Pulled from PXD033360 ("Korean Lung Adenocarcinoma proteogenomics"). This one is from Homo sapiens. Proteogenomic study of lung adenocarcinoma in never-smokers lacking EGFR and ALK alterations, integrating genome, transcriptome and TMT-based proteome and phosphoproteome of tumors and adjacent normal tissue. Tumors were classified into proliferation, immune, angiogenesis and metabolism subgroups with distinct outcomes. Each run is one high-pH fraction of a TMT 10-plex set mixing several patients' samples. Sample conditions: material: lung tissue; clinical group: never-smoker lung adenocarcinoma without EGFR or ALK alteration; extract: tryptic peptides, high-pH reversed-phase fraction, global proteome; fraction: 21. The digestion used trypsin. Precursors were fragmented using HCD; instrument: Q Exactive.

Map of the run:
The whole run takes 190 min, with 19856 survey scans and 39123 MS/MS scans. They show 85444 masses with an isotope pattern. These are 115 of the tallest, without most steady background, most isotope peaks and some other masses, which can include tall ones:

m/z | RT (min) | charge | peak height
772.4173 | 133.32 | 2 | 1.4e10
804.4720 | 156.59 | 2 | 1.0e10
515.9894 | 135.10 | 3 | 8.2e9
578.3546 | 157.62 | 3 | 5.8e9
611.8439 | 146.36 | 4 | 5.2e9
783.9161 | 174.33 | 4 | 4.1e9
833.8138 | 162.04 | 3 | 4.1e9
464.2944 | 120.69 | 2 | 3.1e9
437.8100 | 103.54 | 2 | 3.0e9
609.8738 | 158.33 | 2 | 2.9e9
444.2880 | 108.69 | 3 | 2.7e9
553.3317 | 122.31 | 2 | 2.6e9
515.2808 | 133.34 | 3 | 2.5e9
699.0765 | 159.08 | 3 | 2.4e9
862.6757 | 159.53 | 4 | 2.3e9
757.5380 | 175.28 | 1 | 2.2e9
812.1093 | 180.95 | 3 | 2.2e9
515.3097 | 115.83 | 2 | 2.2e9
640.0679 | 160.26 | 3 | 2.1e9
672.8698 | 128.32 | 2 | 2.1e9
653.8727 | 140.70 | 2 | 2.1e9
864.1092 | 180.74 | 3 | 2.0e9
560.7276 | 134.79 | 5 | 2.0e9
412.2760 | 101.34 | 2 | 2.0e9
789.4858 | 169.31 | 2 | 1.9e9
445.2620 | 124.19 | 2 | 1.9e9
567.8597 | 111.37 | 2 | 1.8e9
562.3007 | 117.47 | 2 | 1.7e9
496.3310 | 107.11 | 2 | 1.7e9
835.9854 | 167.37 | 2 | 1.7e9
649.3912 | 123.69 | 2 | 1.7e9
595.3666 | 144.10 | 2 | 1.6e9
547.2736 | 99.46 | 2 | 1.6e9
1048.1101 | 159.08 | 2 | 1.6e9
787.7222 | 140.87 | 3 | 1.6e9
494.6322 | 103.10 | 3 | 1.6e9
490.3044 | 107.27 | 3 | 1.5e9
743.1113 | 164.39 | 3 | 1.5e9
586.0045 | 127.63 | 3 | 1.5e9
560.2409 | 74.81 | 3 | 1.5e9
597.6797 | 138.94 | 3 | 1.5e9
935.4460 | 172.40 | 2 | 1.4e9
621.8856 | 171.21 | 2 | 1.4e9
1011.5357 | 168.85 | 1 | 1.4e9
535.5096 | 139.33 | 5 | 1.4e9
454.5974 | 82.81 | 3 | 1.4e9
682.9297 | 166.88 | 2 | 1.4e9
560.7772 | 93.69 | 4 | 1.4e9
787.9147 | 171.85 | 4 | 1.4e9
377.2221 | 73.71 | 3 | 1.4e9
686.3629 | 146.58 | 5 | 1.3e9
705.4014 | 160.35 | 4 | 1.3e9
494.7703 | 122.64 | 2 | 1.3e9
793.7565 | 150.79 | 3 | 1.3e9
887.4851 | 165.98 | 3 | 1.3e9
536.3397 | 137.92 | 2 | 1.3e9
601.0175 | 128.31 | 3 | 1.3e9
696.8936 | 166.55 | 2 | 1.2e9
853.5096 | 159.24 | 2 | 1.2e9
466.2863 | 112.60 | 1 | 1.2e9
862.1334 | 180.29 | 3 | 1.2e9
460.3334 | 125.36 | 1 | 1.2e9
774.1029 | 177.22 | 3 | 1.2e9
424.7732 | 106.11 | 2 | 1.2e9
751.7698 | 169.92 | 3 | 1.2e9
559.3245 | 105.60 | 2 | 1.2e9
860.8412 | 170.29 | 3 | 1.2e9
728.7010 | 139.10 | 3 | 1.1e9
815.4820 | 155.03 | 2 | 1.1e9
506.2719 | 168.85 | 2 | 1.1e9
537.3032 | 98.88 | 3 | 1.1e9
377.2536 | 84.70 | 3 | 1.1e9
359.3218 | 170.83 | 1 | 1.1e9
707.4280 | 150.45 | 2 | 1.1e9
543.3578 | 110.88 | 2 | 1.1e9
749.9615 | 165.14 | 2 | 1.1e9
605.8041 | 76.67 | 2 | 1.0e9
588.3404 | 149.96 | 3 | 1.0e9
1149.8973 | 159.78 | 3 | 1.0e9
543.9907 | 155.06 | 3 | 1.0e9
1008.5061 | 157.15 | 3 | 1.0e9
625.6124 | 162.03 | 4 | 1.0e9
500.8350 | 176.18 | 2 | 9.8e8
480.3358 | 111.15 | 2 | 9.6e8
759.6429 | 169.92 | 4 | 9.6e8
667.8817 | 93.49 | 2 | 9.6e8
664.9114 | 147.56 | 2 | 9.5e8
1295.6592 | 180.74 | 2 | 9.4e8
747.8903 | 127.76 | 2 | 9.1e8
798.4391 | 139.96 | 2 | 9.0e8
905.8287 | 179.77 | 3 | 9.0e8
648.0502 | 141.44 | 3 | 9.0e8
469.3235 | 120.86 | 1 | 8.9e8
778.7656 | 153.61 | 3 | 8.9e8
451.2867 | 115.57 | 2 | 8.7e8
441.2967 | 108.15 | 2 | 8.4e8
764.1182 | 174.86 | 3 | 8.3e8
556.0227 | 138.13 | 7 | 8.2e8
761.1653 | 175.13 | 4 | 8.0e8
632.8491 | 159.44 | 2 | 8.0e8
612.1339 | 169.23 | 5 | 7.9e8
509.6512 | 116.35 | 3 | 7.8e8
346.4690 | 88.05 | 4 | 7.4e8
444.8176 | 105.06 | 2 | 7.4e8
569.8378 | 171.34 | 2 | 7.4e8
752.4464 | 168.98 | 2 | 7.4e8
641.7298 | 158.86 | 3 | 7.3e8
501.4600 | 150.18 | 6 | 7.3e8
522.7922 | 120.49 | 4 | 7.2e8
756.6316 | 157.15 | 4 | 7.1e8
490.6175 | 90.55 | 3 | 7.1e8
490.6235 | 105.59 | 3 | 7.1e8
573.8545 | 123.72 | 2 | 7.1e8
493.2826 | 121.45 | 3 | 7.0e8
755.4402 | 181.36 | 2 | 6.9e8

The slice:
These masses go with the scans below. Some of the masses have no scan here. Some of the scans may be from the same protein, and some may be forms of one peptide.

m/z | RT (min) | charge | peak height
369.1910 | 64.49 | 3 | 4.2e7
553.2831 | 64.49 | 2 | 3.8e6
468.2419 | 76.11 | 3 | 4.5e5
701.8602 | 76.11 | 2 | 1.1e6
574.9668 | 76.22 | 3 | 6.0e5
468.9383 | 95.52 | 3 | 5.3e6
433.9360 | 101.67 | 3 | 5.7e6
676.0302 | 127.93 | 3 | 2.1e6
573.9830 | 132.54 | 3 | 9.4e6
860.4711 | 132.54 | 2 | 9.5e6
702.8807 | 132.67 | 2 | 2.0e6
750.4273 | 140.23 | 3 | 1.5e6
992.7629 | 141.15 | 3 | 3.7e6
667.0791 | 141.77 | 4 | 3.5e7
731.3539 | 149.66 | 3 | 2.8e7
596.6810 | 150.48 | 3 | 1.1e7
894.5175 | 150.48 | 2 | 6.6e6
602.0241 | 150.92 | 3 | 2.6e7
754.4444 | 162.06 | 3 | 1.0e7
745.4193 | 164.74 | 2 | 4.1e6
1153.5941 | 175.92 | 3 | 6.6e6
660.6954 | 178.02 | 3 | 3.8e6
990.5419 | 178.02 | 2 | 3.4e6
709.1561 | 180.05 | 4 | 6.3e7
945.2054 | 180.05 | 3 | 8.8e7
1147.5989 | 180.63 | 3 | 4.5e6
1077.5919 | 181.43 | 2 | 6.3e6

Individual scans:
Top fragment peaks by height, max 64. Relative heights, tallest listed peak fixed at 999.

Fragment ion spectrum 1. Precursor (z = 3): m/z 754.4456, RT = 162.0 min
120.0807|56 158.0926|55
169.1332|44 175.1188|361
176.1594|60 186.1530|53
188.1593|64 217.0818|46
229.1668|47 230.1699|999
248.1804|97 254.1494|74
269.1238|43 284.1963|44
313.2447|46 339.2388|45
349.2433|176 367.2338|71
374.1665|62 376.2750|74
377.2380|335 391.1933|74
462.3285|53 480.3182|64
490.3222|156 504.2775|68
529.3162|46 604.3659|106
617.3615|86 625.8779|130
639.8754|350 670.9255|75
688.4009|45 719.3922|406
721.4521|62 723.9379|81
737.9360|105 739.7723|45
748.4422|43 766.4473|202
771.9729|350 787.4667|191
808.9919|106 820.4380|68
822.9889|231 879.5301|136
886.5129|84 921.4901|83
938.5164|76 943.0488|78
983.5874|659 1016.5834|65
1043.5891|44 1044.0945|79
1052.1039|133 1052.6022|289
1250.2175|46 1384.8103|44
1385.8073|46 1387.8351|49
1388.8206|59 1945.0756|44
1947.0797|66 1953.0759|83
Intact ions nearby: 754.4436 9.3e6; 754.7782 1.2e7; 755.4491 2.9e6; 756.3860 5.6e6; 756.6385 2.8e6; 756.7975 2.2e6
Candidate peptides: {"(tmt)-FLNDTTK(tmt)PVGLLLSER": "99%"}
Source protein: BRCA2 and CDKN1A-interacting protein (BCCIP, Q9P287)
Interpreted peaks: 120.0807 immonium F; 158.0926 y1-NH3; 175.1188 y1; 217.0818 internal DT; 230.1699 cleaved tag; 254.1494 internal PVG; 284.1963 internal GLL; 349.2433 a1; 367.2338 internal PVGL; 374.1665 y3-NH3; 377.2380 b1; 391.1933 y3; 462.3285 a2; 480.3182 internal PVGLL; 490.3222 b2; 504.2775 y4; 604.3659 b3; 617.3615 y5; 639.8754 b7++; 670.9255 y10++; 688.4009 b8++; 719.3922 b4; 721.4521 y11++; 737.9360 b9++; 748.4422 p-H2O+++; 766.4473 b10++; 771.9729 y12++; 787.4667 y7; 820.4380 b5; 822.9889 b11++; 879.5301 b12++; 886.5129 y14++; 921.4901 b6; 943.0488 y15++; 983.5874 y9

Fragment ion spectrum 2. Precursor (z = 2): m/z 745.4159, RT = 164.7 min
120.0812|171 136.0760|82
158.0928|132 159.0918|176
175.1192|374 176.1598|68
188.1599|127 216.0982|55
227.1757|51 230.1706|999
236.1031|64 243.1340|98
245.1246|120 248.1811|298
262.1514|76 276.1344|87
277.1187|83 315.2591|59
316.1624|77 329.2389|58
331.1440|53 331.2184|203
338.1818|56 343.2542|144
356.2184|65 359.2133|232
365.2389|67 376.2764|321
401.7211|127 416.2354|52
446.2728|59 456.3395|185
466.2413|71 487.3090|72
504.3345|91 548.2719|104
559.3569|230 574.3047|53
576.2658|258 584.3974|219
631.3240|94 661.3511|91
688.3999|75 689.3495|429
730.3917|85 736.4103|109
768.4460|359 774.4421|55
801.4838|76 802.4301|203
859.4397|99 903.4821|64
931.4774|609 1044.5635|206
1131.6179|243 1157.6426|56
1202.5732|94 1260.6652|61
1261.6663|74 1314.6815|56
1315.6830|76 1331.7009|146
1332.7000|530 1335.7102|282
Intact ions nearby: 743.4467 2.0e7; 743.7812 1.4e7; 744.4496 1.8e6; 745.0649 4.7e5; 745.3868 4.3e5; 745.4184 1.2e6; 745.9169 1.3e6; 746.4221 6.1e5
Candidate peptides: {"(tmt)-EGC(cam)LIEILASR": "99%"}
Source protein: Annexin A4 (ANXA4, P09525)
Interpreted peaks: 158.0928 y1-NH3; 175.1192 y1; 230.1706 cleaved tag; 245.1246 y2-NH3; 262.1514 y2; 316.1624 y3-NH3; 331.1440 internal GC(cam)L; 331.2184 a1; 356.2184 internal LIE; 359.2133 b1; 416.2354 b2; 446.2728 y4; 548.2719 a3; 559.3569 y5; 576.2658 b3; 661.3511 a4; 688.3999 y6; 689.3495 b4; 736.4103 p-H2O++; 774.4421 a5; 801.4838 y7; 802.4301 b5; 903.4821 a6; 931.4774 b6; 1044.5635 b7; 1131.6179 y10; 1157.6426 b8

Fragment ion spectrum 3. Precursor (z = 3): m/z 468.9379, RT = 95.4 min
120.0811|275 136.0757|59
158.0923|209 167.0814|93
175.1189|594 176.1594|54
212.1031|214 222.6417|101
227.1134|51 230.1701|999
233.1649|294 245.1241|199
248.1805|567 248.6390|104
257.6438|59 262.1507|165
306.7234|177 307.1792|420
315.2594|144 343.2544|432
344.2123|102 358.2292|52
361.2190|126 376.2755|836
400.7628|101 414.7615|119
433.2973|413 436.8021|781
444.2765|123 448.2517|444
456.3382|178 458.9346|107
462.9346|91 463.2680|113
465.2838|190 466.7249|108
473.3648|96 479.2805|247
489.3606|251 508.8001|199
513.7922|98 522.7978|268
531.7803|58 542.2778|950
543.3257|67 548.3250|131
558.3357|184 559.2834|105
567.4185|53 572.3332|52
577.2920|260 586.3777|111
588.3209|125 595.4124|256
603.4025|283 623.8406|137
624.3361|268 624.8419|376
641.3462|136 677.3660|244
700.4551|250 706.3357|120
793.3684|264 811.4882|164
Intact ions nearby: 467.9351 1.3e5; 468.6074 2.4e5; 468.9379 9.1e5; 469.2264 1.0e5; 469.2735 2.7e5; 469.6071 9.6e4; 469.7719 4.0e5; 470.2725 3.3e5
Candidate peptides: {"(tmt)-LLRSEESVSR": "99%"}
Source protein: Cytoskeleton-associated protein 4 (CKAP4, Q07065)
Interpreted peaks: 158.0923 y1-NH3; 175.1189 y1; 230.1701 cleaved tag; 245.1241 y2-NH3; 262.1507 y2; 306.7234 b3++; 315.2594 a1; 343.2544 b1; 361.2190 y3; 414.7615 b5++; 448.2517 y4; 456.3382 b2; 462.9346 p-H2O+++; 463.2680 p-H2O+++ 13C; 466.7249 y8-NH3++; 479.2805 b6++; 513.7922 b7-H2O++; 522.7978 b7++; 531.7803 y9++; 559.2834 y5-H2O; 572.3332 b8++; 577.2920 y5; 595.4124 b3-NH3; 706.3357 y6; 793.3684 y7; 811.4882 b5-NH3

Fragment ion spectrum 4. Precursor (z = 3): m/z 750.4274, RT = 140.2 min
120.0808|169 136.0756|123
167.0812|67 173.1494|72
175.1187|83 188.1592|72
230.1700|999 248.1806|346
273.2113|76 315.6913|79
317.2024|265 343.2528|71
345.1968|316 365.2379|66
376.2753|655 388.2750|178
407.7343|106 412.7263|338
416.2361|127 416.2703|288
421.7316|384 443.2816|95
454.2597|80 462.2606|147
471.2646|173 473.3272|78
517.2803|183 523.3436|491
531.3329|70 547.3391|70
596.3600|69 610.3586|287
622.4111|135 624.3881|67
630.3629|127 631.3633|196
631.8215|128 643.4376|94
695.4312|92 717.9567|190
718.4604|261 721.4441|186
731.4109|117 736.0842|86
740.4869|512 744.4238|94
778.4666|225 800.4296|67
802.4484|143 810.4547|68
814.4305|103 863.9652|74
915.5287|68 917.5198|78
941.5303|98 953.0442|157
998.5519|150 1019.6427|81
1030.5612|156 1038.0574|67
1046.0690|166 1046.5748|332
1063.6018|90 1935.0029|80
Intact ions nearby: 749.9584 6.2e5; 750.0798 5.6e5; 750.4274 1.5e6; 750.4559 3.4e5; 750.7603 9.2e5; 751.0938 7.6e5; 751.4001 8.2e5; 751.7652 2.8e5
Candidate peptides: {"(tmt)-DATLTALDRGQQQVFK(tmt)": "99%"}
Source protein: Trifunctional enzyme subunit alpha, mitochondrial (HADHA, P40939)
Interpreted peaks: 120.0808 immonium F; 230.1700 cleaved tag; 317.2024 a1; 345.1968 b1; 376.2753 y1; 416.2361 b2; 517.2803 b3; 523.3436 y2; 610.3586 y8++; 622.4111 y3; 630.3629 b4; 731.4109 b5; 744.4238 p-H2O+++; 802.4484 b6; 810.4547 y12++; 814.4305 b13++; 863.9652 b14++; 915.5287 b7; 917.5198 y14++; 953.0442 y15++; 1030.5612 b8; 1046.5748 y7-NH3; 1063.6018 y7

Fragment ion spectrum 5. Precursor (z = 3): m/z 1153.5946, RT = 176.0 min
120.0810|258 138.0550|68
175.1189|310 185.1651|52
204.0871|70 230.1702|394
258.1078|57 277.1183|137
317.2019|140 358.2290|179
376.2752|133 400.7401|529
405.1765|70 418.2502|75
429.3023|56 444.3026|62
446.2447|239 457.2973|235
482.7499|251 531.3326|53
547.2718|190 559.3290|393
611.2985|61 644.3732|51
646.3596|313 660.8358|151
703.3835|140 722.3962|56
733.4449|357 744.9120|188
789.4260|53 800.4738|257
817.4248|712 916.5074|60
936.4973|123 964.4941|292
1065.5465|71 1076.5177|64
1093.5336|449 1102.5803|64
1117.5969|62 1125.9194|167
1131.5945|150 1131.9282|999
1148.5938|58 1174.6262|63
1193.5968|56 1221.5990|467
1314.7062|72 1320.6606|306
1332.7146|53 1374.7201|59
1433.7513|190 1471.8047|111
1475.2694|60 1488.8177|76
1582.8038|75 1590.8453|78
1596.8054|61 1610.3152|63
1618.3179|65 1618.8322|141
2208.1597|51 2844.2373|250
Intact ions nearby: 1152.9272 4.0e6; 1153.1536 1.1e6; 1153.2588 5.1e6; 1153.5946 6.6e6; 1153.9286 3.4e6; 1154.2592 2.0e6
Candidate peptides: {"(tmt)-SELSGNFEQVIVGM(ox)MTPTVLYDVQELRR as its M+2 isotope": "55%", "(tmt)-SELSGNFEQVIVGMM(ox)TPTVLYDVQELRR as its M+2 isotope": "40%"}
Positional isomers that this scan does not fully resolve.
Source protein: Annexin A4 (ANXA4, P09525)
Interpreted peaks for the first candidate: 120.0810 immonium F; 175.1189 y1; 230.1702 cleaved tag; 258.1078 internal EQ; 277.1183 internal FE; 317.2019 b1; 400.7401 y6++; 405.1765 internal FEQ; 418.2502 a2; 444.3026 y3; 446.2447 b2; 531.3326 a3; 559.3290 b3; 646.3596 b4; 703.3835 b5; 744.9120 y12++; 789.4260 a6; 800.4738 y6; 817.4248 b6; 936.4973 a7; 964.4941 b7; 1065.5465 a8; 1076.5177 b8-NH3; 1093.5336 b8; 1131.5945 p-CH4SO+++; 1131.9282 p-CH4SO+++ 13C; 1174.6262 y9-NH3; 1193.5968 a9; 1221.5990 b9; 1320.6606 b10; 1433.7513 b11; 1488.8177 y12

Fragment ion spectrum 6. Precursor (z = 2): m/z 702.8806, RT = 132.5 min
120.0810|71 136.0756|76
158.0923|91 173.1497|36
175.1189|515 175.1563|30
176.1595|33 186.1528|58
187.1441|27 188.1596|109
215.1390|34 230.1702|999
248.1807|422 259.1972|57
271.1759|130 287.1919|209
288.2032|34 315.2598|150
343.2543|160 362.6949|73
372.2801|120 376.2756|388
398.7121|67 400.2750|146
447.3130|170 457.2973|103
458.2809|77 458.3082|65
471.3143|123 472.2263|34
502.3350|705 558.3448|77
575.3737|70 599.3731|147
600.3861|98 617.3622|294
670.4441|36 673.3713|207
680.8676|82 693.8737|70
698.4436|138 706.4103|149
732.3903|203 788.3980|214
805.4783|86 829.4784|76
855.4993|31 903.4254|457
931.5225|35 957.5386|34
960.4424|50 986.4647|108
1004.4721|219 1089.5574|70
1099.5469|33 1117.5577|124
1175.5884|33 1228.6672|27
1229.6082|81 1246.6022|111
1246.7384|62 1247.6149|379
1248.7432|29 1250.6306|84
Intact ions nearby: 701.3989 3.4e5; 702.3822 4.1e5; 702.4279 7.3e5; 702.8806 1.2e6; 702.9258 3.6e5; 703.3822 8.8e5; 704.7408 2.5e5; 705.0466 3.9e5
Candidate peptides: {"(tmt)-GLGTDDN(deam)TLIR": "99%"}
Source protein: Annexin A4 (ANXA4, P09525)
Interpreted peaks: 158.0923 y1-NH3; 175.1189 y1; 187.1441 internal TL-CO; 215.1390 internal TL; 230.1702 cleaved tag; 259.1972 a1; 271.1759 y2-NH3; 287.1919 b1; 288.2032 y2; 372.2801 a2; 400.2750 b2; 457.2973 b3; 502.3350 y4; 558.3448 b4; 617.3622 y5; 673.3713 b5; 693.8737 p-H2O++; 732.3903 y6; 788.3980 b6; 903.4254 b7; 986.4647 b8-H2O; 1004.4721 b8; 1089.5574 a9; 1099.5469 b9-H2O; 1117.5577 b9

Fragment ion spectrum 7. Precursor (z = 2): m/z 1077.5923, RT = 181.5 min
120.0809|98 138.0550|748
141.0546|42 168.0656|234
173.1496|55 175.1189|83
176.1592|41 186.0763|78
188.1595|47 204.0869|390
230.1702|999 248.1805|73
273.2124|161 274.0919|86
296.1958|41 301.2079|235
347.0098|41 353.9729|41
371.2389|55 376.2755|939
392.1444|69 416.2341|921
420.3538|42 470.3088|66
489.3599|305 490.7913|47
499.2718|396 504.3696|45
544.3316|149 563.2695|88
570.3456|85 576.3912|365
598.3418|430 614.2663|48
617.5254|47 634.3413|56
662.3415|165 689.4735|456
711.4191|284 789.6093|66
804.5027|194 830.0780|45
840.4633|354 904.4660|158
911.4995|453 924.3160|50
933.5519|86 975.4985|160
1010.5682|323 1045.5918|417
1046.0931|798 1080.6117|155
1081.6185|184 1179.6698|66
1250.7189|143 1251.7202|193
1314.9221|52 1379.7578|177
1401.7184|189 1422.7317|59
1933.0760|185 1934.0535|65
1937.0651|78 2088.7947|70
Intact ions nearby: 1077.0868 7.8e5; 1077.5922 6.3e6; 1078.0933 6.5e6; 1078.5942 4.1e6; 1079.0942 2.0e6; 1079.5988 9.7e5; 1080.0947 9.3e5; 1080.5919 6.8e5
Candidate peptides: {"(tmt)-ADM(ox)VIEAVFEDLSLK(tmt)": "99%"}
Source protein: Trifunctional enzyme subunit alpha, mitochondrial (HADHA, P40939)
Interpreted peaks: 120.0809 immonium F; 230.1702 cleaved tag; 273.2124 a1; 301.2079 b1; 376.2755 y1; 392.1444 internal FED; 416.2341 b2; 489.3599 y2; 499.2718 b3-CH4SO; 563.2695 b3; 576.3912 y3; 598.3418 b4-CH4SO; 634.3413 a4; 662.3415 b4; 689.4735 y4; 711.4191 b5-CH4SO; 804.5027 y5; 840.4633 b6-CH4SO; 904.4660 b6; 911.4995 b7-CH4SO; 933.5519 y6; 975.4985 b7; 1010.5682 b8-CH4SO; 1045.5918 p-CH4SO++; 1046.0931 p-CH4SO++ 13C; 1080.6117 y7; 1081.6185 y7 13C; 1179.6698 y8; 1250.7189 y9; 1251.7202 y9 13C; 1379.7578 y10; 1401.7184 b11-CH4SO

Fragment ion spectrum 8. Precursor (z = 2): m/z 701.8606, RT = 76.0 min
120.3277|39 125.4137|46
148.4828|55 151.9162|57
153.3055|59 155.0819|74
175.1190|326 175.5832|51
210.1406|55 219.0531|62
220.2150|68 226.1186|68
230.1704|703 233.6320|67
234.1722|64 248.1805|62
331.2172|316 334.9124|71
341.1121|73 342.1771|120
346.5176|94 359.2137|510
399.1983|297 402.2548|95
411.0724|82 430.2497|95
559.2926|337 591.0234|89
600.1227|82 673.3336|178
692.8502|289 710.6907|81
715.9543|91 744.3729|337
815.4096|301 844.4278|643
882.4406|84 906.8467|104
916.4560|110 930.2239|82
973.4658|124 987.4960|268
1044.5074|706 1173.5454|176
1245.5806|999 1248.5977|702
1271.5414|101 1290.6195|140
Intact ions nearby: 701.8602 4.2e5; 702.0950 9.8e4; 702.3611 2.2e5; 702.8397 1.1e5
Candidate peptides: {"(tmt)-EAEGGAATAGPSR": "99%"}
Source protein: Vacuolar protein sorting-associated protein 18 homolog (VPS18, Q9P253)
Interpreted peaks: 155.0819 internal GP; 175.1190 y1; 226.1186 internal AGP; 230.1704 cleaved tag; 331.2172 a1; 342.1771 y3-NH3; 359.2137 b1; 399.1983 y4-NH3; 402.2548 a2; 430.2497 b2; 559.2926 b3; 673.3336 b5; 692.8502 p-H2O++; 744.3729 b6; 815.4096 b7; 844.4278 y10; 916.4560 b8; 973.4658 y11; 987.4960 b9; 1044.5074 b10

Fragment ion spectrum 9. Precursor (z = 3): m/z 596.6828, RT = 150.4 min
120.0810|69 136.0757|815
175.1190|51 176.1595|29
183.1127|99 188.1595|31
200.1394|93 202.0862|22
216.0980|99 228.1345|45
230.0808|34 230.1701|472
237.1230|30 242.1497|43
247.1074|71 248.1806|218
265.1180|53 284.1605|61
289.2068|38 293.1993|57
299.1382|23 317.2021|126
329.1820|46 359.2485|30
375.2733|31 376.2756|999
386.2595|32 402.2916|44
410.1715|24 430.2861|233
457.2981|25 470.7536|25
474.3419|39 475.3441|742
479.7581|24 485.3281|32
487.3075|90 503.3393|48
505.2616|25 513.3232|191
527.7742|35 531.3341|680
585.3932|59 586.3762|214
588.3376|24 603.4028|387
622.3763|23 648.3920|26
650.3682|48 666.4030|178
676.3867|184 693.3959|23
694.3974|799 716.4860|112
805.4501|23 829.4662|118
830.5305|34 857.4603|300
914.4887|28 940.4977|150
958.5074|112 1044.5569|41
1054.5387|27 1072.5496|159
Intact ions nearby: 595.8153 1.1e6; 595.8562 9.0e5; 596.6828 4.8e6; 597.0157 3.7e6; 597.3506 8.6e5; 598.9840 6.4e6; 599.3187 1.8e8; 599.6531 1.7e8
Candidate peptides: {"(tmt)-SLTYYTNLQVK(tmt)": "99%"}
Source protein: Mechanosensitive cation channel TMEM63A (TMEM63A, O94886)
Interpreted peaks: 136.0757 immonium Y; 200.1394 internal NL-CO; 216.0980 internal TN; 228.1345 internal NL; 230.1701 cleaved tag; 237.1230 internal TY-CO; 242.1497 internal LQ; 247.1074 internal TY-H2O; 265.1180 internal TY; 289.2068 a1; 317.2021 b1; 329.1820 internal TNL; 359.2485 y1-NH3; 376.2756 y1; 402.2916 a2; 430.2861 b2; 475.3441 y2; 503.3393 a3; 513.3232 b3-H2O; 531.3341 b3; 585.3932 y3-H2O; 586.3762 y3-NH3; 603.4028 y3; 666.4030 a4; 676.3867 b4-H2O; 694.3974 b4; 716.4860 y4; 829.4662 a5; 830.5305 y5; 857.4603 b5; 940.4977 b6-H2O; 958.5074 b6; 1044.5569 a7; 1054.5387 b7-H2O; 1072.5496 b7

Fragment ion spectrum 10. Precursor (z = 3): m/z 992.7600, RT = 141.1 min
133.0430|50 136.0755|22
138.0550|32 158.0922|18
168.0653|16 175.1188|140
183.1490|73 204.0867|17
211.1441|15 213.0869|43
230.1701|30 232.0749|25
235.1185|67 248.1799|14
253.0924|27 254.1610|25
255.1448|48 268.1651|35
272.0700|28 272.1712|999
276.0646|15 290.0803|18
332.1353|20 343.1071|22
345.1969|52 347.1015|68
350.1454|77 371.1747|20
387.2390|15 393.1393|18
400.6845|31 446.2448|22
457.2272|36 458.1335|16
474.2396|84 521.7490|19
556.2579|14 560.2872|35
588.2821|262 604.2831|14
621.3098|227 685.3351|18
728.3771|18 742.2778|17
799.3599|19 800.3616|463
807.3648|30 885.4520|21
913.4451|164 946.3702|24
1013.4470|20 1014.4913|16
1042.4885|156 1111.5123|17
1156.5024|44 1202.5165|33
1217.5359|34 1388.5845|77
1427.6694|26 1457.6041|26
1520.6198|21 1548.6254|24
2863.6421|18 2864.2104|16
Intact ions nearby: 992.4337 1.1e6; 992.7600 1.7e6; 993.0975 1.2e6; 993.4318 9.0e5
Candidate peptides: unknown

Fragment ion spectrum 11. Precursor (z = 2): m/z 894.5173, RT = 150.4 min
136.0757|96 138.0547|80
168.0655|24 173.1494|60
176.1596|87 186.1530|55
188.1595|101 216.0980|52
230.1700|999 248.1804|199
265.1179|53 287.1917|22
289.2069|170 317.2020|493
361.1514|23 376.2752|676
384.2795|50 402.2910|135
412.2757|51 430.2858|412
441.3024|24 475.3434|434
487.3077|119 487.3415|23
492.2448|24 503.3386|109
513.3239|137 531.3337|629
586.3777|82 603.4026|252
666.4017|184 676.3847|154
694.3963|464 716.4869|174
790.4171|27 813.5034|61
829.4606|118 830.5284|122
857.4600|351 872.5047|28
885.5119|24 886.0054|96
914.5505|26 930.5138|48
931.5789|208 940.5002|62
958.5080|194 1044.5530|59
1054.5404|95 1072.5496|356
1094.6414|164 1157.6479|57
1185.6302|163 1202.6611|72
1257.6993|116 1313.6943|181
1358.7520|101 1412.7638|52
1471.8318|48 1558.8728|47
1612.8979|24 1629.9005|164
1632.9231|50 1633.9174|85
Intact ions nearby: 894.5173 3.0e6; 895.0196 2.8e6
The same neutral mass as scan 9, at another charge and at about the same time. Shared peaks include that scan's b5, b6, b7, y1, y2, y3, y4 and y5.
Candidate peptides: {"(tmt)-SLTYYTNLQVK(tmt)": "99%"}
Source protein: Mechanosensitive cation channel TMEM63A (TMEM63A, O94886)
Interpreted peaks: 136.0757 immonium Y; 216.0980 internal TN; 230.1700 cleaved tag; 265.1179 internal TY; 289.2069 a1; 317.2020 b1; 376.2752 y1; 402.2910 a2; 412.2757 b2-H2O; 430.2858 b2; 475.3434 y2; 492.2448 internal YTNL; 503.3386 a3; 513.3239 b3-H2O; 531.3337 b3; 586.3777 y3-NH3; 603.4026 y3; 666.4017 a4; 676.3847 b4-H2O; 694.3963 b4; 716.4869 y4; 813.5034 y5-NH3; 829.4606 a5; 830.5284 y5; 857.4600 b5; 885.5119 p-H2O++; 886.0054 p-NH3++; 914.5505 y6-NH3; 930.5138 a6; 931.5789 y6; 940.5002 b6-H2O; 958.5080 b6; 1044.5530 a7; 1054.5404 b7-H2O; 1072.5496 b7; 1094.6414 y7; 1185.6302 b8; 1257.6993 y8; 1313.6943 b9; 1358.7520 y9; 1412.7638 b10; 1471.8318 y10

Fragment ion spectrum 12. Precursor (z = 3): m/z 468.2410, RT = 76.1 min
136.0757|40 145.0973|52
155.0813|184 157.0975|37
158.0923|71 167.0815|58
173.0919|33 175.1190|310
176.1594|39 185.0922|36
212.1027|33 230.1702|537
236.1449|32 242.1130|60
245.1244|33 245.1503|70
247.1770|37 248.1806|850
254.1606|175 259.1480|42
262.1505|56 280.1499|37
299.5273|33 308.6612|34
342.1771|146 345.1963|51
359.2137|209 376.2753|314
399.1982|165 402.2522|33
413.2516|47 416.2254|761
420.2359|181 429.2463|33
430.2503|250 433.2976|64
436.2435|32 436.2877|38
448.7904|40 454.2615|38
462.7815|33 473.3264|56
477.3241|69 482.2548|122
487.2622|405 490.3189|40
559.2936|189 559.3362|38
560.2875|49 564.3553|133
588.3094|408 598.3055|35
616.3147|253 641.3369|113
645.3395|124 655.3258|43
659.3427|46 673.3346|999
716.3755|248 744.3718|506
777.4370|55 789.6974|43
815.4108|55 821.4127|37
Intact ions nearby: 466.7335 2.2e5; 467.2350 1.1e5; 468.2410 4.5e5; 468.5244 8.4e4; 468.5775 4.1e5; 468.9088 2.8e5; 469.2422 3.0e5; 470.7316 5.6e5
The same neutral mass as scan 8, at another charge and at about the same time. Recurring here: that scan's b1, b2, b3, b5, b6, b7 and y1.
Candidate peptides: {"(tmt)-EAEGGAATAGPSR": "99%"}
Source protein: Vacuolar protein sorting-associated protein 18 homolog (VPS18, Q9P253)
Interpreted peaks: 145.0973 internal AT-CO; 155.0813 internal GP; 157.0975 internal PS-CO; 158.0923 y1-NH3; 167.0815 internal PS-H2O; 173.0919 internal AT; 175.1190 y1; 185.0922 internal PS; 230.1702 cleaved tag; 242.1130 internal GPS; 245.1244 y2-NH3; 262.1505 y2; 342.1771 y3-NH3; 359.2137 b1; 399.1982 y4-NH3; 402.2522 a2; 416.2254 y4; 430.2503 b2; 487.2622 y5; 559.2936 b3; 588.3094 y6; 598.3055 b4-H2O; 616.3147 b4; 641.3369 y7-H2O; 645.3395 a5; 655.3258 b5-H2O; 659.3427 y7; 673.3346 b5; 716.3755 a6; 744.3718 b6; 815.4108 b7

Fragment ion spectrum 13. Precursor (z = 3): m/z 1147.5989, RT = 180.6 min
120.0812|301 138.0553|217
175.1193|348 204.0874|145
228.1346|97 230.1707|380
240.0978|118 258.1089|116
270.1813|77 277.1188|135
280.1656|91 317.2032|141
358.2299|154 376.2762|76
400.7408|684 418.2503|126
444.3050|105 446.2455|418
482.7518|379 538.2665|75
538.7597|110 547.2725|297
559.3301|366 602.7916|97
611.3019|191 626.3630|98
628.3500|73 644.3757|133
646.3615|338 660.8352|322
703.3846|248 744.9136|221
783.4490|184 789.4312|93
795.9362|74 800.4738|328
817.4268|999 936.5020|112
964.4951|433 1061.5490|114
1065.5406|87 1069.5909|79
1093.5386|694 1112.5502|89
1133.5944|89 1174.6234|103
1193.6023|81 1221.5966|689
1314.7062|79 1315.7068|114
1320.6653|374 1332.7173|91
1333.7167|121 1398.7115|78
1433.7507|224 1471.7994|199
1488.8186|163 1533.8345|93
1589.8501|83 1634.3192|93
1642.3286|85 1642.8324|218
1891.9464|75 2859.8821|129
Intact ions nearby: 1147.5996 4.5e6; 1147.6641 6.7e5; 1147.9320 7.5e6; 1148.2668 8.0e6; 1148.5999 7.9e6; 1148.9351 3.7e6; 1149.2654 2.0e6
Candidate peptides: {"(tmt)-SELSGNFEQVIVGMMTPTVLYDVQELRR": "99%"}
Source protein: Annexin A4 (ANXA4, P09525)
Interpreted peaks: 120.0812 immonium F; 175.1193 y1; 228.1346 internal QV; 230.1707 cleaved tag; 240.0978 internal EQ-H2O; 258.1089 internal EQ; 270.1813 internal IVG; 277.1188 internal FE; 317.2032 b1; 400.7408 y6++; 418.2503 a2; 444.3050 y3; 446.2455 b2; 559.3301 b3; 628.3500 b4-H2O; 646.3615 b4; 703.3846 b5; 744.9136 y12++; 783.4490 y6-NH3; 789.4312 a6; 800.4738 y6; 817.4268 b6; 936.5020 a7; 964.4951 b7; 1061.5490 y8-NH3; 1065.5406 a8; 1093.5386 b8; 1174.6234 y20++; 1193.6023 a9; 1221.5966 b9; 1320.6653 b10; 1433.7507 b11; 1471.7994 y12-NH3; 1488.8186 y12; 1589.8501 b13; 1891.9464 y16-NH3

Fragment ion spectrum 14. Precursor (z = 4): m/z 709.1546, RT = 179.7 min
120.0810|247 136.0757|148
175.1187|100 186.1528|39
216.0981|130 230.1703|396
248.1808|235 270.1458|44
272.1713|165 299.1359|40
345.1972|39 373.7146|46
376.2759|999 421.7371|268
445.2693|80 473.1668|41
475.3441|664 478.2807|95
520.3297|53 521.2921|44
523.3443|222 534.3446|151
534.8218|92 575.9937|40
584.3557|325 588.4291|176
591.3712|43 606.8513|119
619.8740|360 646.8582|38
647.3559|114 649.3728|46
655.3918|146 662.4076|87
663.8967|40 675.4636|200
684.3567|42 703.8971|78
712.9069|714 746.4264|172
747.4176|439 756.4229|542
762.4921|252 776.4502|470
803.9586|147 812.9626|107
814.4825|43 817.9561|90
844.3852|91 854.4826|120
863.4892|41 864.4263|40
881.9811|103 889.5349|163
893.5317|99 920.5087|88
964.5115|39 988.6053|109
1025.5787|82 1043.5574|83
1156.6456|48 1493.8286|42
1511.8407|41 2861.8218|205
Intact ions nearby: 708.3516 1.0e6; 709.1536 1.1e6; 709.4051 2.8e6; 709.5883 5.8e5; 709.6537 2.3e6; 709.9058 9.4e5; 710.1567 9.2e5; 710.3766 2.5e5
Candidate peptides: {"(tmt)-NLRNDLLVAADSITNTMSSLVK(tmt)": "99%"}
Source protein: Dystrobrevin beta (DTNB, O60941) (or a close relative)
Interpreted peaks: 216.0981 internal TN; 230.1703 cleaved tag; 376.2759 y1; 421.7371 b5++; 475.3441 y2; 478.2807 b6++; 534.8218 b7++; 584.3557 b8++; 588.4291 y3; 619.8740 b9++; 655.3918 b10++; 675.4636 y4; 703.8971 b11-H2O++; 712.9069 b11++; 747.4176 b12-H2O++; 756.4229 b12++; 762.4921 y5; 803.9586 b13-H2O++; 812.9626 b13++; 854.4826 b14-H2O++; 863.4892 b14++; 893.5317 y6; 920.5087 b15++; 1493.8286 b12-H2O; 1511.8407 b12

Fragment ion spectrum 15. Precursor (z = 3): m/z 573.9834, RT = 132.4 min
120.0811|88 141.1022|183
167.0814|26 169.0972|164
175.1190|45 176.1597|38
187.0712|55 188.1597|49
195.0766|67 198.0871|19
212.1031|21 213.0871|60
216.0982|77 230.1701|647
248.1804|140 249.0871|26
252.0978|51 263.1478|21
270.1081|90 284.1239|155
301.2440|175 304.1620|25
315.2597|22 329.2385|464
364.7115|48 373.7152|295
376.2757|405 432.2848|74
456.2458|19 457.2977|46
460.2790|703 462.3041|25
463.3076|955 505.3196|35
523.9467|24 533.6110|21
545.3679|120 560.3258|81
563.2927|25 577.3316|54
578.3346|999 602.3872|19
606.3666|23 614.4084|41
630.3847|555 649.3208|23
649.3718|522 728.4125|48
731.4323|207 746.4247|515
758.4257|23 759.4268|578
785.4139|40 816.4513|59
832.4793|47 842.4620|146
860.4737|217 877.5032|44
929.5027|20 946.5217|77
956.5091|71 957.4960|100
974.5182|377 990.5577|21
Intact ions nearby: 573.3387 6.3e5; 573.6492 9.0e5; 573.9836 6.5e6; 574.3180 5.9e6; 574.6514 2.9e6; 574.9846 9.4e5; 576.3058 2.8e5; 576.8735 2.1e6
Candidate peptides: {"(tmt)-VMLGETNPADSK(tmt)": "99%"}
Source protein: Nucleoside diphosphate kinase B (NME2, P22392) (or a close relative)
Interpreted peaks: 141.1022 internal PA-CO; 169.0972 internal PA; 187.0712 internal GE; 198.0871 internal TN-H2O; 212.1031 internal NP; 216.0982 internal TN; 230.1701 cleaved tag; 284.1239 internal PAD; 301.2440 a1; 329.2385 b1; 364.7115 y5-H2O++; 373.7152 y5++; 376.2757 y1; 432.2848 a2; 460.2790 b2; 463.3076 y2; 545.3679 a3; 560.3258 y3-H2O; 578.3346 y3; 602.3872 a4; 630.3847 b4; 649.3718 y4; 728.4125 y5-H2O; 731.4323 a5; 746.4247 y5; 759.4268 b5; 832.4793 a6; 842.4620 b6-H2O; 860.4737 b6; 946.5217 a7; 956.5091 b7-H2O; 957.4960 b7-NH3; 974.5182 b7

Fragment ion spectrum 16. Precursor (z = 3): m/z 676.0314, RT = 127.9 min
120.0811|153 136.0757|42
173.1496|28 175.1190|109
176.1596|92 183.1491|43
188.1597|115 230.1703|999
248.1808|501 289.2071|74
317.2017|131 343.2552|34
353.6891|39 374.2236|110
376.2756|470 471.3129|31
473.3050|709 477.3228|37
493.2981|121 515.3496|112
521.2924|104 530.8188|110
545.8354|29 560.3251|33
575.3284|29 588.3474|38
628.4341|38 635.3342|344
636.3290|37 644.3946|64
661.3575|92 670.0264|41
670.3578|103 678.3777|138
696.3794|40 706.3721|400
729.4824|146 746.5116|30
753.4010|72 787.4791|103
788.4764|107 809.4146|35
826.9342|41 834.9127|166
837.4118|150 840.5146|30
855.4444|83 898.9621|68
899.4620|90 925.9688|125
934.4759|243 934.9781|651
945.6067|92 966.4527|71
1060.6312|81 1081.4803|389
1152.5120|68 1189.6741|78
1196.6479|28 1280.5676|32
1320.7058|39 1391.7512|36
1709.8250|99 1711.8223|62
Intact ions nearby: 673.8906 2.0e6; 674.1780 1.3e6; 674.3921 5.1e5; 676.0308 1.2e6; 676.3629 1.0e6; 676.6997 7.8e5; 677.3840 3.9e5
Candidate peptides: {"(tmt)-SGFNAMEDAQTLRK(tmt)": "99%"}
Source protein: Annexin A4 (ANXA4, P09525)
Interpreted peaks: 120.0811 immonium F; 230.1703 cleaved tag; 289.2071 a1; 317.2017 b1; 374.2236 b2; 376.2756 y1; 473.3050 y6++; 493.2981 a3; 515.3496 y2-NH3; 521.2924 b3; 530.8188 y7++; 628.4341 y3-NH3; 635.3342 b4; 670.0264 p-H2O+++; 670.3578 p-NH3+++; 678.3777 a5; 696.3794 y10++; 706.3721 b5; 729.4824 y4-NH3; 746.5116 y4; 753.4010 y11++; 809.4146 a6; 826.9342 y12++; 837.4118 b6; 855.4444 y13++; 945.6067 y6; 966.4527 b7; 1060.6312 y7; 1081.4803 b8; 1152.5120 b9; 1189.6741 y8; 1280.5676 b10; 1320.7058 y9; 1391.7512 y10

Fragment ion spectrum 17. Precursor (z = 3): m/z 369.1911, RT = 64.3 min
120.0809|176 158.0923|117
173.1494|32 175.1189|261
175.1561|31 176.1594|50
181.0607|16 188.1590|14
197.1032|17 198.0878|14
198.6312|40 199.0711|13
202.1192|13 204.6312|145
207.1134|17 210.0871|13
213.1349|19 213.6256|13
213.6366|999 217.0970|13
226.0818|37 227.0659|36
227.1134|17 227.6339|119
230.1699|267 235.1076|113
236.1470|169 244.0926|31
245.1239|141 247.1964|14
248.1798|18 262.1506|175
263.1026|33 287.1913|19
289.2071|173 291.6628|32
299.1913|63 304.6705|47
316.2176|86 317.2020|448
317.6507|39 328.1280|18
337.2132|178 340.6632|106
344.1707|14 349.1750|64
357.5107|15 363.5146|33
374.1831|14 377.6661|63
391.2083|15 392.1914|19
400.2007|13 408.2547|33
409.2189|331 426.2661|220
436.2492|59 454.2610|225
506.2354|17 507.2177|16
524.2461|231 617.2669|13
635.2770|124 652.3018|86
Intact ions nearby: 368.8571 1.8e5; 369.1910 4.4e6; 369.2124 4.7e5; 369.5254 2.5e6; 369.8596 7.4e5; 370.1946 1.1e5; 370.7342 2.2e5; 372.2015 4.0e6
Candidate peptides: {"(tmt)-SHQDFSR": "99%"}
Source protein: Cytoskeleton-associated protein 4 (CKAP4, Q07065)
Interpreted peaks: 120.0809 immonium F; 158.0923 y1-NH3; 175.1189 y1; 207.1134 internal FS-CO; 217.0970 internal FS-H2O; 227.6339 b2++; 230.1699 cleaved tag; 235.1076 internal FS; 244.0926 internal QD; 245.1239 y2-NH3; 262.1506 y2; 263.1026 internal DF; 289.2071 a1; 291.6628 b3++; 317.2020 b1; 317.6507 y5-H2O++; 340.6632 b4-NH3++; 349.1750 b4++; 363.5146 p-NH3+++; 391.2083 y3-H2O; 392.1914 y3-NH3; 409.2189 y3; 426.2661 a2; 436.2492 b2-H2O; 454.2610 b2; 506.2354 y4-H2O; 507.2177 y4-NH3; 524.2461 y4; 635.2770 y5-NH3; 652.3018 y5

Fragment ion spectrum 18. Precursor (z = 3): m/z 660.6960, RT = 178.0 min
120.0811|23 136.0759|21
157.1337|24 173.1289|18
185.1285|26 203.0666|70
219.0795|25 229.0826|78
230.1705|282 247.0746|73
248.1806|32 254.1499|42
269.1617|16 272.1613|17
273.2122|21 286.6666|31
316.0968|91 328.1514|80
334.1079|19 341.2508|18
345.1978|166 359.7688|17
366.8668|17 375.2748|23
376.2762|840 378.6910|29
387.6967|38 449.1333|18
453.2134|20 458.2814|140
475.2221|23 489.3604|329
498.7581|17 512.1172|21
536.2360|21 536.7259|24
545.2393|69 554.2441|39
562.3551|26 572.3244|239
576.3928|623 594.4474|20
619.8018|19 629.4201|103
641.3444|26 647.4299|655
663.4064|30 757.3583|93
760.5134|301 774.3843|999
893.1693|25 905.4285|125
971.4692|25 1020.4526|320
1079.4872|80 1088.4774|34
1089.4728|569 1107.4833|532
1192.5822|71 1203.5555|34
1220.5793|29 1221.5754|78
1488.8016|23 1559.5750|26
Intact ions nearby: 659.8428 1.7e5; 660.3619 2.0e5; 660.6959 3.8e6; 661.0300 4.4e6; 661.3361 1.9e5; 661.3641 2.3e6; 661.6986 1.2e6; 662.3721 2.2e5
Candidate peptides: {"(tmt)-DLNSDMDSILASLK(tmt)": "99%"}
Source protein: Trifunctional enzyme subunit alpha, mitochondrial (HADHA, P40939)
Interpreted peaks: 157.1337 internal LA-CO; 185.1285 internal LA; 203.0666 internal SD; 219.0795 internal DM-CO; 230.1705 cleaved tag; 247.0746 internal DM; 254.1499 internal LAS-H2O; 272.1613 internal LAS; 316.0968 internal SDM-H2O; 334.1079 internal SDM; 345.1978 b1; 376.2762 y1; 449.1333 internal SDMD; 458.2814 b2; 489.3604 y2; 572.3244 b3; 576.3928 y3; 629.4201 y4-H2O; 641.3444 b4-H2O; 647.4299 y4; 757.3583 b5-NH3; 760.5134 y5; 774.3843 b5; 905.4285 b6; 1020.4526 b7; 1079.4872 a8; 1089.4728 b8-H2O; 1107.4833 b8; 1220.5793 b9

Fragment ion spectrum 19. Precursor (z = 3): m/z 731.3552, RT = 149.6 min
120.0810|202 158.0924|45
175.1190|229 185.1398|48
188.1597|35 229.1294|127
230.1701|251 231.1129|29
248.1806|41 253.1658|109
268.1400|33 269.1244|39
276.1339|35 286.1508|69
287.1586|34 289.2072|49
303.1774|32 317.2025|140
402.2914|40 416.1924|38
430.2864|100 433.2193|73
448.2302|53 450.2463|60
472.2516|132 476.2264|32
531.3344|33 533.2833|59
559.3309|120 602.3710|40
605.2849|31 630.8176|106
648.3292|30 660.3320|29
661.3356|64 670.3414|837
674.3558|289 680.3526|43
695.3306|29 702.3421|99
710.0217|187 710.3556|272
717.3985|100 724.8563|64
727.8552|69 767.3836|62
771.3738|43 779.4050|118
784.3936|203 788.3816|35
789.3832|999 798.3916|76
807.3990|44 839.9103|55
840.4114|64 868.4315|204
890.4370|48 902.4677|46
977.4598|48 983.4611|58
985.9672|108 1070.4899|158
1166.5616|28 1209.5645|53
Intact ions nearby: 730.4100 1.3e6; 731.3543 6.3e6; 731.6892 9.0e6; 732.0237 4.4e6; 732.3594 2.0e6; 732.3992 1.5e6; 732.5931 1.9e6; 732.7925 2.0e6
Candidate peptides: {"(tmt)-SLEDDIRSDTSFM(ox)FQR": "99%"}
Source protein: Annexin A4 (ANXA4, P09525)
Interpreted peaks: 120.0810 immonium F; 158.0924 y1-NH3; 175.1190 y1; 230.1701 cleaved tag; 276.1339 internal FQ; 286.1508 y2-NH3; 289.2072 a1; 303.1774 y2; 317.2025 b1; 402.2914 a2; 416.1924 y6++; 430.2864 b2; 433.2193 y3-NH3; 450.2463 y3; 472.2516 internal DIRS; 531.3344 a3; 533.2833 y4-CH4SO; 559.3309 b3; 630.8176 b9++; 670.3414 y11-CH4SO++; 674.3558 b4; 680.3526 y5-CH4SO; 702.3421 y11++; 710.0217 p-CH4SO+++; 710.3556 p-CH4SO+++ 13C; 724.8563 b11++; 767.3836 y6-CH4SO; 771.3738 b5-H2O; 789.3832 b5; 798.3916 b12++; 868.4315 y7-CH4SO; 902.4677 b6; 983.4611 y8-CH4SO; 1070.4899 y9-CH4SO

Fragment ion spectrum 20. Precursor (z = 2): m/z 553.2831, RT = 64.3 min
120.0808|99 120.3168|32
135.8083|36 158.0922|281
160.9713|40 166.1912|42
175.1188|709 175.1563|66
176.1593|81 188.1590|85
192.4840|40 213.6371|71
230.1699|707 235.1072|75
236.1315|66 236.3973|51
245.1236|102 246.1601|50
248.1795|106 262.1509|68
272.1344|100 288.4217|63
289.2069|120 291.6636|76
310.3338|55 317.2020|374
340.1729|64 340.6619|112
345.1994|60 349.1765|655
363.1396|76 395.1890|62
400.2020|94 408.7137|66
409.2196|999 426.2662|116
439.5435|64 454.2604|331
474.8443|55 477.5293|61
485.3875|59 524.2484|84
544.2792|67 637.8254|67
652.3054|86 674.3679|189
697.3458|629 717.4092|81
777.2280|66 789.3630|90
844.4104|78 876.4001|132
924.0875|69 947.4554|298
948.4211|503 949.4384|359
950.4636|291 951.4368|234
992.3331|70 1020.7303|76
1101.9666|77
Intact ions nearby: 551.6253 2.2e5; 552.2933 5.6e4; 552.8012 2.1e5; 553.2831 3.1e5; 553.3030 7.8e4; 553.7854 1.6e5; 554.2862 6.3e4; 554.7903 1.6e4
The same neutral mass as scan 17, at another charge and at about the same time. The peaks in common include scan 17's b1, b2, b4++, y1, y2, y3, y4 and y5.
Candidate peptides: {"(tmt)-SHQDFSR": "99%"}
Source protein: Cytoskeleton-associated protein 4 (CKAP4, Q07065)
Interpreted peaks: 120.0808 immonium F; 158.0922 y1-NH3; 175.1188 y1; 230.1699 cleaved tag; 235.1072 internal FS; 245.1236 y2-NH3; 262.1509 y2; 289.2069 a1; 317.2020 b1; 340.1729 b4-H2O++; 340.6619 b4-NH3++; 349.1765 b4++; 395.1890 y6++; 409.2196 y3; 426.2662 a2; 454.2604 b2; 524.2484 y4; 544.2792 p-H2O++; 652.3054 y5; 697.3458 b4; 789.3630 y6; 844.4104 b5

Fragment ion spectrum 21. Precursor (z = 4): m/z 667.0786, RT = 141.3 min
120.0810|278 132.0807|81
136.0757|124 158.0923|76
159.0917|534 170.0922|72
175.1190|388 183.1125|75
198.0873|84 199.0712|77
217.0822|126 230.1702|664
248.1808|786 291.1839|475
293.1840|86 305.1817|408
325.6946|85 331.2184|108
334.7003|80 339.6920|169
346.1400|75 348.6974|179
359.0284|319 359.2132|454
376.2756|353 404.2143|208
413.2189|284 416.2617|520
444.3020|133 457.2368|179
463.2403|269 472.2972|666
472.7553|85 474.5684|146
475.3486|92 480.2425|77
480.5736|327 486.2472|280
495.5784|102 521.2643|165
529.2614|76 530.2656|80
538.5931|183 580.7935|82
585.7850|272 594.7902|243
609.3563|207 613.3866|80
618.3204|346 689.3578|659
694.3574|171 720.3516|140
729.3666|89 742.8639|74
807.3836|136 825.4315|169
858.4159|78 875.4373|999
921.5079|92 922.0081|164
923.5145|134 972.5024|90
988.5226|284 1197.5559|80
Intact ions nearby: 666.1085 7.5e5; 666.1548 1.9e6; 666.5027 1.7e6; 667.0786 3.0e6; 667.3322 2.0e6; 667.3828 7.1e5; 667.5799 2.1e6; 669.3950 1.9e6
Candidate peptides: {"(tmt)-ELHSEFSEVM(ox)NEIWASDQIR": "90%"}
Source protein: Trifunctional enzyme subunit alpha, mitochondrial (HADHA, P40939)
Interpreted peaks: 120.0810 immonium F; 158.0923 y1-NH3; 159.0917 immonium W; 175.1190 y1; 199.0712 internal SE-H2O; 217.0822 internal SE; 230.1702 cleaved tag; 305.1817 b3++; 331.2184 a1; 339.6920 b4-H2O++; 348.6974 b4++; 359.2132 b1; 404.2143 b5-H2O++; 413.2189 b5++; 416.2617 y3; 444.3020 a2; 472.2972 b2; 486.2472 y8-NH3++; 521.2643 b7-H2O++; 530.2656 b7++; 585.7850 b8-H2O++; 594.7902 b8++; 609.3563 b3; 618.3204 y5; 689.3578 y6; 825.4315 b5; 858.4159 y7-NH3; 875.4373 y7; 972.5024 b6; 988.5226 y8

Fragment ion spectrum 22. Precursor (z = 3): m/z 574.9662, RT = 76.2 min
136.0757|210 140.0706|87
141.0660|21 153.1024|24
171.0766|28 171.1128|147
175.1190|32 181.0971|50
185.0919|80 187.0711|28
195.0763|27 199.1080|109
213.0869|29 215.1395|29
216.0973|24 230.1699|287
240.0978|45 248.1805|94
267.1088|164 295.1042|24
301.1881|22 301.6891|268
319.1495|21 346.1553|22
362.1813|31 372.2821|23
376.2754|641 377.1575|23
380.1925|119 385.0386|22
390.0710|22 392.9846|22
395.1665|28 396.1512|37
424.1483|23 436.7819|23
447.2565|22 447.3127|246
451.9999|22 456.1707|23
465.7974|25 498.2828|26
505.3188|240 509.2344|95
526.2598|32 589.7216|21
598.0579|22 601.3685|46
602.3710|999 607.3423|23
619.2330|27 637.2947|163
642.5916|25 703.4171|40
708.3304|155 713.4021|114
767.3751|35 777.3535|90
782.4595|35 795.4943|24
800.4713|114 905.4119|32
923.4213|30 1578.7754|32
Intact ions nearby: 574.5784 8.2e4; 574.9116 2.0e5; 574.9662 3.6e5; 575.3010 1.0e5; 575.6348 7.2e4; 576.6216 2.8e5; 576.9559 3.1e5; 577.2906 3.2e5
Candidate peptides: {"LEHEQASQPTPEK(tmt)": "99%"}
Source protein: Dystrobrevin beta (DTNB, O60941) (or a close relative)
Interpreted peaks: 171.1128 internal PT-CO; 181.0971 internal PT-H2O; 199.1080 internal PT; 215.1395 a2; 216.0973 internal SQ; 230.1699 cleaved tag; 267.1088 internal EH; 301.6891 y3++; 319.1495 b5++; 346.1553 b6-NH3++; 362.1813 b3-H2O; 376.2754 y1; 377.1575 internal HEQ-H2O; 380.1925 b3; 395.1665 internal HEQ; 396.1512 internal EHE; 505.3188 y2; 509.2344 b4; 602.3710 y3; 637.2947 b5; 703.4171 y4; 708.3304 b6; 777.3535 b7-H2O; 782.4595 y5-H2O; 800.4713 y5; 905.4119 b8-H2O; 923.4213 b8

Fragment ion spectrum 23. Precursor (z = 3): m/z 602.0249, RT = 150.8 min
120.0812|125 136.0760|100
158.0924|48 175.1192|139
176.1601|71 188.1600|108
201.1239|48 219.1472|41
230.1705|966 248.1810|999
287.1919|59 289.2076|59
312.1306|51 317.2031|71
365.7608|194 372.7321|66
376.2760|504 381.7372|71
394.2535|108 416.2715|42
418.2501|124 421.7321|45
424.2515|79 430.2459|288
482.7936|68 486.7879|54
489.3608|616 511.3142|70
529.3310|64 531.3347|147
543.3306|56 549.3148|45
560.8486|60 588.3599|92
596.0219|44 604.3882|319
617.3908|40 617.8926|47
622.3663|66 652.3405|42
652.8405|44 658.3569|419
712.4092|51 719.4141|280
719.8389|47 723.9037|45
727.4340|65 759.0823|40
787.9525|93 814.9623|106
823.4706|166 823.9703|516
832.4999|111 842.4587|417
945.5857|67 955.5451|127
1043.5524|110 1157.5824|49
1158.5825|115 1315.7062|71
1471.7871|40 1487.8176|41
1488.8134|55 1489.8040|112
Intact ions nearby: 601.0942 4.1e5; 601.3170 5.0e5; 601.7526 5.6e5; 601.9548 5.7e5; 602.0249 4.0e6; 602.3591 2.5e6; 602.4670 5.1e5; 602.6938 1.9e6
Candidate peptides: {"(tmt)-STIGRDLIDDLK(tmt)": "99%"}
Source protein: Annexin A4 (ANXA4, P09525)
Interpreted peaks: 230.1705 cleaved tag; 289.2076 a1; 317.2031 b1; 372.7321 b5++; 376.2760 y1; 418.2501 b2; 421.7321 b6-NH3++; 430.2459 b6++; 486.7879 b7++; 489.3608 y2; 531.3347 b3; 543.3306 b8++; 588.3599 b4; 596.0219 p-H2O+++; 604.3882 y3; 658.3569 b10++; 719.4141 y4; 727.4340 b5-NH3; 832.4999 y5; 842.4587 b6-NH3; 945.5857 y6; 955.5451 b7-NH3; 1315.7062 b10

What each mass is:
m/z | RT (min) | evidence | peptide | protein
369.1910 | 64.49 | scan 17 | (tmt)-SHQDFSR | CKAP4
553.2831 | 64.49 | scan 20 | (tmt)-SHQDFSR | CKAP4
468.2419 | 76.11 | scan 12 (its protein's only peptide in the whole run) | (tmt)-EAEGGAATAGPSR | VPS18 (rests on one peptide)
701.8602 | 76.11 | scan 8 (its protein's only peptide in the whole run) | (tmt)-EAEGGAATAGPSR | VPS18 (rests on one peptide)
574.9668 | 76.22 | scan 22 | LEHEQASQPTPEK(tmt) | DTNB (or a close relative)
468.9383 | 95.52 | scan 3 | (tmt)-LLRSEESVSR | CKAP4
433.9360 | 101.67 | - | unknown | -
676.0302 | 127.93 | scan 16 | (tmt)-SGFNAMEDAQTLRK(tmt) | ANXA4
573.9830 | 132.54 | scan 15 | (tmt)-VMLGETNPADSK(tmt) | NME2 (or a close relative)
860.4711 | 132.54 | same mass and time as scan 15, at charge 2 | (tmt)-VMLGETNPADSK(tmt) | NME2 (or a close relative)
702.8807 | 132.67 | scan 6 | (tmt)-GLGTDDN(deam)TLIR | ANXA4
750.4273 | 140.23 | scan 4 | (tmt)-DATLTALDRGQQQVFK(tmt) | HADHA
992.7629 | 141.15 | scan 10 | unknown | -
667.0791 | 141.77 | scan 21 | (tmt)-ELHSEFSEVM(ox)NEIWASDQIR | HADHA
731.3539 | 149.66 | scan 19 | (tmt)-SLEDDIRSDTSFM(ox)FQR | ANXA4
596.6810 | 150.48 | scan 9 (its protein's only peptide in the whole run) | (tmt)-SLTYYTNLQVK(tmt) | TMEM63A (rests on one peptide)
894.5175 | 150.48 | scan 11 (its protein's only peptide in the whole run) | (tmt)-SLTYYTNLQVK(tmt) | TMEM63A (rests on one peptide)
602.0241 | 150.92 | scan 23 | (tmt)-STIGRDLIDDLK(tmt) | ANXA4
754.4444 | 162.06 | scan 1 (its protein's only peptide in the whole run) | (tmt)-FLNDTTK(tmt)PVGLLLSER | BCCIP (rests on one peptide)
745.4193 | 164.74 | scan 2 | (tmt)-EGC(cam)LIEILASR | ANXA4
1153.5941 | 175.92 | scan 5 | (tmt)-SELSGNFEQVIVGM(ox)MTPTVLYDVQELRR as its M+2 isotope (site uncertain) | ANXA4
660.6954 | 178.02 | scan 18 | (tmt)-DLNSDMDSILASLK(tmt) | HADHA
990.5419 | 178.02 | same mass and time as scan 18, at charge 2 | (tmt)-DLNSDMDSILASLK(tmt) | HADHA
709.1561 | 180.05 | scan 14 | (tmt)-NLRNDLLVAADSITNTMSSLVK(tmt) | DTNB (or a close relative)
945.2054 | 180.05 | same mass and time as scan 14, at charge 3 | (tmt)-NLRNDLLVAADSITNTMSSLVK(tmt) | DTNB (or a close relative)
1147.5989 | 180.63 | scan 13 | (tmt)-SELSGNFEQVIVGMMTPTVLYDVQELRR | ANXA4
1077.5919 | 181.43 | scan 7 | (tmt)-ADM(ox)VIEAVFEDLSLK(tmt) | HADHA

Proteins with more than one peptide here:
- Scans 2, 5, 6, 13, 16, 19 and 23: 6 peptides of Annexin A4 (ANXA4, P09525). These scans cover residues 12-25, 58-97, 106-116, 135-150 and 260-270 of its 319 residues.
- Scans 3, 17 and 20: 2 peptides of Cytoskeleton-associated protein 4 (CKAP4, Q07065). These scans cover residues 140-146 and 356-365 of its 602 residues.
- Scans 4, 7, 18 and 21: 4 peptides of Trifunctional enzyme subunit alpha, mitochondrial (HADHA, P40939). These scans cover residues 67-86, 391-406, 441-455 and 647-660 of its 763 residues.
- Scans 14 and 22: 2 peptides of Dystrobrevin beta (DTNB, O60941). These scans cover residues 459-471 and 583-604 of its 627 residues. Each could also come from a close relative.